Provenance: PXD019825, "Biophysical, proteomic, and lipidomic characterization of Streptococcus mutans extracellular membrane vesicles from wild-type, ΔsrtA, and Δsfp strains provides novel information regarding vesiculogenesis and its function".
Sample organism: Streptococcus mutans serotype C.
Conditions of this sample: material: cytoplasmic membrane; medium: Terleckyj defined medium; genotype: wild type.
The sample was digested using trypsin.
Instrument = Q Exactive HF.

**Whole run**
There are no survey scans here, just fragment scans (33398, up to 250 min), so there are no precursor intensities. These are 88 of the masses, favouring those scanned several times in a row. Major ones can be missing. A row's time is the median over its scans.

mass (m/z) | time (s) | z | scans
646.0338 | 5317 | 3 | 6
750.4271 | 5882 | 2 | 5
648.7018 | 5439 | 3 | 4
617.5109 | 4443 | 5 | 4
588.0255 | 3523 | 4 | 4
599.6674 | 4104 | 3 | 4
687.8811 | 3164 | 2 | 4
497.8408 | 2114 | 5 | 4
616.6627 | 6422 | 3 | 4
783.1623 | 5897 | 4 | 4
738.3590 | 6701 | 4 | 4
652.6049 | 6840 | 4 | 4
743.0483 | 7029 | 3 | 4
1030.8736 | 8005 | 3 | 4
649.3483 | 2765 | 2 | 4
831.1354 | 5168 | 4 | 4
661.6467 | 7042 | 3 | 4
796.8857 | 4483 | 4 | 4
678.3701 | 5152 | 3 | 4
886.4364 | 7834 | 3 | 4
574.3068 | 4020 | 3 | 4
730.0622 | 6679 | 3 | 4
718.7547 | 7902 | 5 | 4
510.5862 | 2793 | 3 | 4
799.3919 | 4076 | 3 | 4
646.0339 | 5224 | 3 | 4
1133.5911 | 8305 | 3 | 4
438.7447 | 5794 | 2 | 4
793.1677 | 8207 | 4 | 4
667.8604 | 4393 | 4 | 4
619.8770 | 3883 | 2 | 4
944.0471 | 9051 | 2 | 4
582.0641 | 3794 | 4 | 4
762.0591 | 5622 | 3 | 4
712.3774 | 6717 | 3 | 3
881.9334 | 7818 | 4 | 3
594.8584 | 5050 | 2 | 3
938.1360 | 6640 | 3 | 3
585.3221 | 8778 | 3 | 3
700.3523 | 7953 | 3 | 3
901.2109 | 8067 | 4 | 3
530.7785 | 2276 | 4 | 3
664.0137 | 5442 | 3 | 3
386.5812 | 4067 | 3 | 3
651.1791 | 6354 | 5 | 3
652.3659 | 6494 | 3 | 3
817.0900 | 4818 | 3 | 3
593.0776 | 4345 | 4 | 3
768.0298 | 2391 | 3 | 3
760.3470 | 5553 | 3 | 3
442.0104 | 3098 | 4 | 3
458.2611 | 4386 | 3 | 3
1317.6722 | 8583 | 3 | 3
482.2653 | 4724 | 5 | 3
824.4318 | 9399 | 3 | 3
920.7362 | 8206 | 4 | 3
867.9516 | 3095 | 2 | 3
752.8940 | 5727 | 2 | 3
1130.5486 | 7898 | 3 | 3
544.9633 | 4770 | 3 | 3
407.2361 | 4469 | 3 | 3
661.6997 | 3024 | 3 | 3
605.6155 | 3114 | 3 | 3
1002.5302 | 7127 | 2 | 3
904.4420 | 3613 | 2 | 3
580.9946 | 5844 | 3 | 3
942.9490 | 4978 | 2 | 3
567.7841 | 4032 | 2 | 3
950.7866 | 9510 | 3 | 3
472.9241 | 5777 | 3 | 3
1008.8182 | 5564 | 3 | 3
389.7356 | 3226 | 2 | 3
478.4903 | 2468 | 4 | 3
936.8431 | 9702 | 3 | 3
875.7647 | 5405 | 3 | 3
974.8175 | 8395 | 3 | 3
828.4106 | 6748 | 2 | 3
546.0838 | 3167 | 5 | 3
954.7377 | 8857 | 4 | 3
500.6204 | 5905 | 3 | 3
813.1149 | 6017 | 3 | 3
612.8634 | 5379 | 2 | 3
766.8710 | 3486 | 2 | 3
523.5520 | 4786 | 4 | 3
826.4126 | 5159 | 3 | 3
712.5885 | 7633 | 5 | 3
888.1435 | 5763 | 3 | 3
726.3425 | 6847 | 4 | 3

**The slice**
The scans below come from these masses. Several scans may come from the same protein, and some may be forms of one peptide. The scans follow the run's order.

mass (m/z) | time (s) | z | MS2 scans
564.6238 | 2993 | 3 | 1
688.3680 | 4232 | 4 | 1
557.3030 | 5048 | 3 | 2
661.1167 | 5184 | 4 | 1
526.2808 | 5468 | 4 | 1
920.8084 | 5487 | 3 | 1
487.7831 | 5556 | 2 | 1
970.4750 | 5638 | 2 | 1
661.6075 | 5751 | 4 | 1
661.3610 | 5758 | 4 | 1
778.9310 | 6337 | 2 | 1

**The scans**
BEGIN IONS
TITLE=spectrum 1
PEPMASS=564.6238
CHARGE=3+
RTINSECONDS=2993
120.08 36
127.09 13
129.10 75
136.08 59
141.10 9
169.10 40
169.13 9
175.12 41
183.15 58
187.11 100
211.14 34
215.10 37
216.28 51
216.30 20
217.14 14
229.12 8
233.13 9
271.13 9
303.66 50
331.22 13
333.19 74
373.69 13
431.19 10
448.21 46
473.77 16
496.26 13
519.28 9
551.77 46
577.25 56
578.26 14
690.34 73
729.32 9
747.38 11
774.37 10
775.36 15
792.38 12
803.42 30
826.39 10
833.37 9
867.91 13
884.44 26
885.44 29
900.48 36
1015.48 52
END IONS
Identified fragments:
- 175.12: y1
- 333.19: y3
- 448.21: y4
- 577.25: y5
- 690.34: y6
- 803.42: y7
- 900.48: y8
- 792.38: b7
- 431.19: y4-17
- 774.37: b7-18
- 775.36: b7-17
- 136.08: Imm-Y
Peptide: QTDKGYVPILEN(deam)GTR 99%
Protein: Cell division protein DivIB (ftsQ, Q8DVE1)

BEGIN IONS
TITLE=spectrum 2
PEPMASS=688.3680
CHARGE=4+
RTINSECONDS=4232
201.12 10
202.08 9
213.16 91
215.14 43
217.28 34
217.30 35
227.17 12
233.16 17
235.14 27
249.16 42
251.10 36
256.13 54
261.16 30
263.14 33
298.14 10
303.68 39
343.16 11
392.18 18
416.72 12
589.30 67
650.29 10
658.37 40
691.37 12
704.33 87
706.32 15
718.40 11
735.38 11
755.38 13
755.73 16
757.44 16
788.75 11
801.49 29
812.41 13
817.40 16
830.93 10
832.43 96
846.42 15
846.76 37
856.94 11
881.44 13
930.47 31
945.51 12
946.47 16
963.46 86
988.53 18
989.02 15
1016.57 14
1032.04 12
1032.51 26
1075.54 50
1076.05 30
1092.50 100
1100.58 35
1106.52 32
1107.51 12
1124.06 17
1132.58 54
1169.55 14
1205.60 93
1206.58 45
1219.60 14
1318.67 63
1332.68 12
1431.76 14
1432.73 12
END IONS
Identified fragments:
- 589.30: y5
- 704.33: y6
- 832.43: y7
- 416.72: y7^2
- 963.46: y8
- 1092.50: y9
- 988.53: y17^2
- 1032.04: y18^2
- 1132.58: y20^2
- 755.38: y20^3
- 846.42: y23^3
- 213.16: b2
- 1205.60: b12
- 1318.67: b13
- 1431.76: b14
- 1124.06: y20-17^2
- 201.12: internal IS
- 202.08: internal NS
- 227.17: internal LL
- 846.76: y23^3+i
Peptide: VISSVNSSSTKDLLLLEMKDNNSVR as its M+1 isotope 98%
Protein: Cell division protein DivIB (ftsQ, Q8DVE1)

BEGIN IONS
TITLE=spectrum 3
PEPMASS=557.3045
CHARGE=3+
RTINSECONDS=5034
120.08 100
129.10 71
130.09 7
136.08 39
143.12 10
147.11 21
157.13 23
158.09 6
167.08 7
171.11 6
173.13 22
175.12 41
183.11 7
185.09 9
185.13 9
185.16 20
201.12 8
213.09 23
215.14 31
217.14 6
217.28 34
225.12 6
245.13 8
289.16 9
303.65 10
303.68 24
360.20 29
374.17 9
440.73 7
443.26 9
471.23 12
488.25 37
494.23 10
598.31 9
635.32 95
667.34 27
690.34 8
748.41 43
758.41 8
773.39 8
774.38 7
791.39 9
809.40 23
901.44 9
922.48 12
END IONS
Identified fragments:
- 175.12: y1
- 289.16: y2
- 360.20: y3
- 488.25: y4
- 635.32: y5
- 748.41: y6
- 494.23: b4
- 809.40: b7
- 922.48: b8
- 158.09: y1-17
- 471.23: y4-17
- 690.34: b6-18
- 791.39: b7-18
- 215.14: internal LT
- 120.08: Imm-F
- 136.08: Imm-Y
Peptide: KSDYLTTLLFQANR 99%
Protein: Cell division protein DivIB (ftsQ, Q8DVE1)

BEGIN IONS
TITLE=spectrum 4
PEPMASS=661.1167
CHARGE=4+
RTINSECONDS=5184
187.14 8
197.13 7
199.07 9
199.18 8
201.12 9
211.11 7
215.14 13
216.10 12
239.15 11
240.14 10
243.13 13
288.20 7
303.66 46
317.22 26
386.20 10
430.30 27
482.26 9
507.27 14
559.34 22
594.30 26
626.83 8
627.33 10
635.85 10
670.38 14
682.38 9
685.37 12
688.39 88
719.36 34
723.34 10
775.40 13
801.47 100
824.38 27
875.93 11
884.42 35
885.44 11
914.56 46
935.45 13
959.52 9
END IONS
Identified fragments:
- 317.22: y3
- 430.30: y4
- 559.34: y5
- 688.39: y6
- 801.47: y7
- 914.56: y8
- 386.20: b3
- 635.85: b12^2
- 670.38: y6-18
- 239.15: b2-18
- 240.14: b2-17
- 482.26: b4-17
- 682.38: b6-17
- 626.83: b12-18^2
- 627.33: b12-17^2
- 187.14: internal IT-28
- 197.13: internal IT-18
- 201.12: internal TV
- 215.14: internal IT
- 216.10: internal SQ
- 243.13: internal EI
Peptide: QKEITVSGNKNAIESQLIEELGIK 90%
Protein: Cell division protein DivIB (ftsQ, Q8DVE1)

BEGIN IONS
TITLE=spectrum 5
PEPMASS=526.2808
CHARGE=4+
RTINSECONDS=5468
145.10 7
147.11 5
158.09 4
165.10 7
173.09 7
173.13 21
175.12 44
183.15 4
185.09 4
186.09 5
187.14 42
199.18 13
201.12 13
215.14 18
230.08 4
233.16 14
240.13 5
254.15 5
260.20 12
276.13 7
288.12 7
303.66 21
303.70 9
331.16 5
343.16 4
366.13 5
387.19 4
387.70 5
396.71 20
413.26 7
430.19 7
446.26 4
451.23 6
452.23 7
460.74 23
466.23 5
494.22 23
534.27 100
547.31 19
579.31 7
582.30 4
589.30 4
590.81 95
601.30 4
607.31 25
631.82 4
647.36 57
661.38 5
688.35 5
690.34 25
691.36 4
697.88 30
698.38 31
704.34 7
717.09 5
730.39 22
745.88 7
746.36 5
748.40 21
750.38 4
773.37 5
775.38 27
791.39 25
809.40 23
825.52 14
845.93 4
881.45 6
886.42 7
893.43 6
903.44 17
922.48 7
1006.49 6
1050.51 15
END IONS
Against scan 3, this peptide measures about 432.20 Da heavier. Recurring here: scan 3's b4, b7, b8 and y1.
Identified fragments:
- 175.12: y1
- 451.23: y3
- 396.71: y6^2
- 460.74: y7^2
- 534.27: y8^2
- 590.81: y9^2
- 647.36: y10^2
- 697.88: y11^2
- 331.16: b3
- 494.22: b4
- 607.31: b5
- 809.40: b7
- 922.48: b8
- 158.09: y1-17
- 704.34: y5-17
- 775.38: y6-17
- 387.70: y6-18^2
- 903.44: y7-17
- 452.23: y7-17^2
- 1050.51: y8-17
- 582.30: y9-17^2
- 589.30: b5-18
- 690.34: b6-18
- 791.39: b7-18
- 579.31: a5
- 186.09: internal AN
- 187.14: internal LT-28
- 215.14: internal LT
- 276.13: internal FQ
- 366.13: internal SDY
- 698.38: y11^2+i
Peptide: KSDYLTTLLFQANRFER 99%
Protein: Cell division protein DivIB (ftsQ, Q8DVE1)

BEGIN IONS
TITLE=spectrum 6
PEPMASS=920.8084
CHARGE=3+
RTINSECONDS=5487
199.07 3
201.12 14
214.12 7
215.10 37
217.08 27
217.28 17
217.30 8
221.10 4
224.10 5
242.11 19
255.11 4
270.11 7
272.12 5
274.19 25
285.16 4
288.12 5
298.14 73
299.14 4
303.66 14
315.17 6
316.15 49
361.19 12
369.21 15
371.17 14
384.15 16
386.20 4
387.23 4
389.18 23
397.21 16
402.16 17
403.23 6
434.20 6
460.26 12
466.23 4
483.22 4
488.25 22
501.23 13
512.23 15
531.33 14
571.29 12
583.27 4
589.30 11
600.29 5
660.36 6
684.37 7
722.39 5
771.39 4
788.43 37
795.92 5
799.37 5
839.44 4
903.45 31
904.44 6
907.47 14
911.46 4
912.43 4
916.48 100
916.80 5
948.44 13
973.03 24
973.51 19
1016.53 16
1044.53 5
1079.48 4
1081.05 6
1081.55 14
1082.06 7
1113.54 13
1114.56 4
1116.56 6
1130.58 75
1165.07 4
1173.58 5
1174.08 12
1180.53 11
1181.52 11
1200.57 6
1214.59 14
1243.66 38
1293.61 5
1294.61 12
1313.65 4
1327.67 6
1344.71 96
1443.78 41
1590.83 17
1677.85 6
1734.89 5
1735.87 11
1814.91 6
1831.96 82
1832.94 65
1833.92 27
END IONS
Identified fragments:
- 274.19: y2
- 403.23: y3
- 531.33: y4
- 660.36: y5
- 788.43: y6
- 903.45: y7
- 1016.53: y8
- 1130.58: y9
- 1243.66: y10
- 1344.71: y11
- 1443.78: y12
- 722.39: y12^2
- 1590.83: y13
- 795.92: y13^2
- 1677.85: y14
- 839.44: y14^2
- 1734.89: y15
- 1831.96: y16
- 916.48: y16^2
- 973.03: y17^2
- 1081.05: y19^2
- 1116.56: y20^2
- 1173.58: y21^2
- 215.10: b2
- 316.15: b3
- 600.29: b6
- 386.20: y3-17
- 771.39: y6-17
- 1113.54: y9-17
- 1327.67: y11-17
- 1814.91: y16-17
- 907.47: y16-18^2
- 1165.07: y21-17^2
- 298.14: b3-18
- 397.21: b4-18
- 512.23: b5-17
- 583.27: b6-17
- 911.46: b9-18
- 912.43: b9-17
- 199.07: internal DT-18
- 201.12: internal TV
- 214.12: internal VN
- 217.08: internal DT
- 224.10: internal PGS-18
- 242.11: internal PGS
- 270.11: internal ASE-18
- 285.16: internal VNA
- 288.12: internal ASE
- 315.17: internal TVN
- 389.18: internal PGSF
- 402.16: internal NASE
- 488.25: internal PGSFV
- 501.23: internal DQEK
- 589.30: internal PGSFVT
- 1081.55: y19^2+i
- 1174.08: y21^2+i
Peptide: VDTVNASELPGSFVTINLDQEKEVR 99%
Protein: Cell division protein DivIB (ftsQ, Q8DVE1)

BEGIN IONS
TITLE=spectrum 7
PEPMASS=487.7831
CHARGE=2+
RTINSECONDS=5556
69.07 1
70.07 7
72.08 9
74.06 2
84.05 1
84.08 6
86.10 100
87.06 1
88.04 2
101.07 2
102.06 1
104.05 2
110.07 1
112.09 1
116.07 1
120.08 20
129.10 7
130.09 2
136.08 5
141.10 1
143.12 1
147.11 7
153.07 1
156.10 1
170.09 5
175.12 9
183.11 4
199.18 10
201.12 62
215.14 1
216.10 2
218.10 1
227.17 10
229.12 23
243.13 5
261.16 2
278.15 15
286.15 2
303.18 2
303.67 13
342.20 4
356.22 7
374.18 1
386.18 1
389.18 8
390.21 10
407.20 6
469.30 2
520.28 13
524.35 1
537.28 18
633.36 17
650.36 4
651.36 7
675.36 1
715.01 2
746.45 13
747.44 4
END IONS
Identified fragments:
- 147.11: y1
- 278.15: y2
- 407.20: y3
- 520.28: y4
- 633.36: y5
- 746.45: y6
- 229.12: b2
- 342.20: b3
- 129.10: y1-18
- 130.09: y1-17
- 389.18: y3-18
- 88.04: a1
- 201.12: a2
- 199.18: internal LL-28
- 215.14: internal LE-28
- 227.17: internal LL
- 243.13: internal LE
- 356.22: internal LLE
- 374.18: internal LEM
- 469.30: internal LLLE
- 84.05: Imm-E-18
- 84.08: Imm-K-17
- 86.10: Imm-L/I
- 102.06: Imm-E
- 104.05: Imm-M
Peptide: DLLLLEMK 99%
Protein: Cell division protein DivIB (ftsQ, Q8DVE1)

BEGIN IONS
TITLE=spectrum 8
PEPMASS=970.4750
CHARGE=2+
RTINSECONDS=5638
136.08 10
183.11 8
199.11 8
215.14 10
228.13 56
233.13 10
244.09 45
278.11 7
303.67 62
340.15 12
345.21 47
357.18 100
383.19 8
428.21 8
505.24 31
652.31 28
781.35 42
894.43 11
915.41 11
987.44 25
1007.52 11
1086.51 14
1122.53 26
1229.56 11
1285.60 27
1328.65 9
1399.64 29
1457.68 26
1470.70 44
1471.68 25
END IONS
Identified fragments:
- 345.21: y3
- 505.24: y4
- 652.31: y5
- 781.35: y6
- 894.43: y7
- 1007.52: y8
- 1122.53: y9
- 1285.60: y10
- 1399.64: y11
- 1470.70: y12
- 228.13: b2
- 357.18: b3
- 340.15: b3-17
- 915.41: b8-18
- 199.11: internal PT
- 244.09: internal NE
- 278.11: internal NY
- 428.21: internal NEIA
- 136.08: Imm-Y
Peptide: INEIANYDIIEFC(cam)PTK 99%
Protein: YCII-related domain-containing protein (IGS65_007410, A0AAX1K2D1)

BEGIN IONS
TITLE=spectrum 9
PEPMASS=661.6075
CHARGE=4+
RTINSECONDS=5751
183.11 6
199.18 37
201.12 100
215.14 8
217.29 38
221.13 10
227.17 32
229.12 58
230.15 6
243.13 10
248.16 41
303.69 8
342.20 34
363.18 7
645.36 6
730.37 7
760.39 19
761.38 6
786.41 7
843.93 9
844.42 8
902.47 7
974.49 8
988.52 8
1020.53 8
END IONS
Identified fragments:
- 248.16: y2
- 363.18: y3
- 902.47: y8
- 786.41: y14^2
- 843.93: y15^2
- 229.12: b2
- 342.20: b3
- 230.15: y2-18
- 201.12: a2
- 199.18: internal LL-28
- 215.14: internal LE-28
- 227.17: internal LL
- 243.13: internal LE
Peptide: DLLLLEMKDNNSVRVPLSEIDTK as its M+1 isotope 85%
Protein: Cell division protein DivIB (ftsQ, Q8DVE1)

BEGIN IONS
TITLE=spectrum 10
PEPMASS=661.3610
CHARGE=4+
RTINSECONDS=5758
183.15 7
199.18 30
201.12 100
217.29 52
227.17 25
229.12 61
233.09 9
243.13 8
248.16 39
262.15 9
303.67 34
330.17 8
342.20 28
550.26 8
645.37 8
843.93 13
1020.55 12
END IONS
Identified fragments:
- 248.16: y2
- 843.93: y15^2
- 229.12: b2
- 342.20: b3
- 201.12: a2
- 199.18: internal LL-28
- 227.17: internal LL
- 243.13: internal LE
- 330.17: internal LSE
Peptide: DLLLLEMKDNNSVRVPLSEIDTK 60%
Protein: Cell division protein DivIB (ftsQ, Q8DVE1), if the peptide is right

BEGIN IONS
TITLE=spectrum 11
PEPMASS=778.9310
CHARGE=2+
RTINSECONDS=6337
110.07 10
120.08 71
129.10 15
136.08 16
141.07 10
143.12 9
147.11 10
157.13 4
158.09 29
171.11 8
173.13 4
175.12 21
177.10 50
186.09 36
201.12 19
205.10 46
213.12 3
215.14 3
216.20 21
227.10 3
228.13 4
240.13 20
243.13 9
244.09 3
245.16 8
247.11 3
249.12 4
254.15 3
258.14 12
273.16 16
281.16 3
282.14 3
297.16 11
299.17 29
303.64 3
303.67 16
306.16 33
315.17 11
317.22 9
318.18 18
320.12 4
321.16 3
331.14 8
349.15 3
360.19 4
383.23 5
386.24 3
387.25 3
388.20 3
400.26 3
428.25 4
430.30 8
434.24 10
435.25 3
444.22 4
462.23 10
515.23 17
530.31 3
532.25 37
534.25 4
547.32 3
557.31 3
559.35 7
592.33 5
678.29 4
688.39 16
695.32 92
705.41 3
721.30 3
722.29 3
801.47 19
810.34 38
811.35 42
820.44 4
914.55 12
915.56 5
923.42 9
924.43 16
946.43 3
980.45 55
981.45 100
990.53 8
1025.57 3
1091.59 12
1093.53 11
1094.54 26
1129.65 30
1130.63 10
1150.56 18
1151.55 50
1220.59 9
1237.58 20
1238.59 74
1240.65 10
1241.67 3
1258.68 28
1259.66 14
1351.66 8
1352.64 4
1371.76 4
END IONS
Compared with scan 4, this peptide measures about 1084.59 Da lighter. The peaks in common include that scan's y3, y4, y5, y6, y7 and y8.
Identified fragments:
- 147.11: y1
- 317.22: y3
- 430.30: y4
- 559.35: y5
- 688.39: y6
- 801.47: y7
- 914.55: y8
- 1129.65: y10
- 1258.68: y11
- 1371.76: y12
- 186.09: b2
- 299.17: b3
- 1240.65: b11
- 129.10: y1-18
- 1025.57: y9-17
- 1241.67: y11-17
- 281.16: b3-18
- 282.14: b3-17
- 158.09: a2
Peptide: NAIESQLIEELGIK 99%
Protein: Cell division protein DivIB (ftsQ, Q8DVE1)
Likely co-fragmented peptide: GFLSGLGIDYPEMR/2 at m/z 777.88, with y1 175.12, b2 205.10, y2 306.16, b3 318.18, b5 462.23, y4 532.25, y5 695.32, y6 810.34, y7 923.42, y8 980.45, y9 1093.53, y10 1150.56, y11 1237.58

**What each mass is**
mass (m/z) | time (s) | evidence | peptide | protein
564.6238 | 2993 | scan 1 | QTDKGYVPILEN(deam)GTR | ftsQ
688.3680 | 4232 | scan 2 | VISSVNSSSTKDLLLLEMKDNNSVR as its M+1 isotope | ftsQ
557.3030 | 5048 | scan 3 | KSDYLTTLLFQANR | ftsQ
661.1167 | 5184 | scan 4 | QKEITVSGNKNAIESQLIEELGIK | ftsQ
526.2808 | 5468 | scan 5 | KSDYLTTLLFQANRFER | ftsQ
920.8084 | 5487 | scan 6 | VDTVNASELPGSFVTINLDQEKEVR | ftsQ
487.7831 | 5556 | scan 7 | DLLLLEMK | ftsQ
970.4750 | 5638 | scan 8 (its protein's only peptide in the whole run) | INEIANYDIIEFC(cam)PTK | YCII-related domain-containing protein (A0AAX1K2D1) (rests on one peptide)
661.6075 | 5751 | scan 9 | DLLLLEMKDNNSVRVPLSEIDTK as its M+1 isotope | ftsQ
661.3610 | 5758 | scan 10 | DLLLLEMKDNNSVRVPLSEIDTK (uncertain) | ftsQ, if the peptide is right
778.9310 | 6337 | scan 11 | NAIESQLIEELGIK | ftsQ

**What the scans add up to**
- Scans 1, 2, 3, 4, 5, 6, 7, 9 and 11: 9 peptides of Cell division protein DivIB (ftsQ, Q8DVE1). These scans cover residues 128-168, 204-243 and 262-295 of its 374 residues. Scan 10 may belong here too.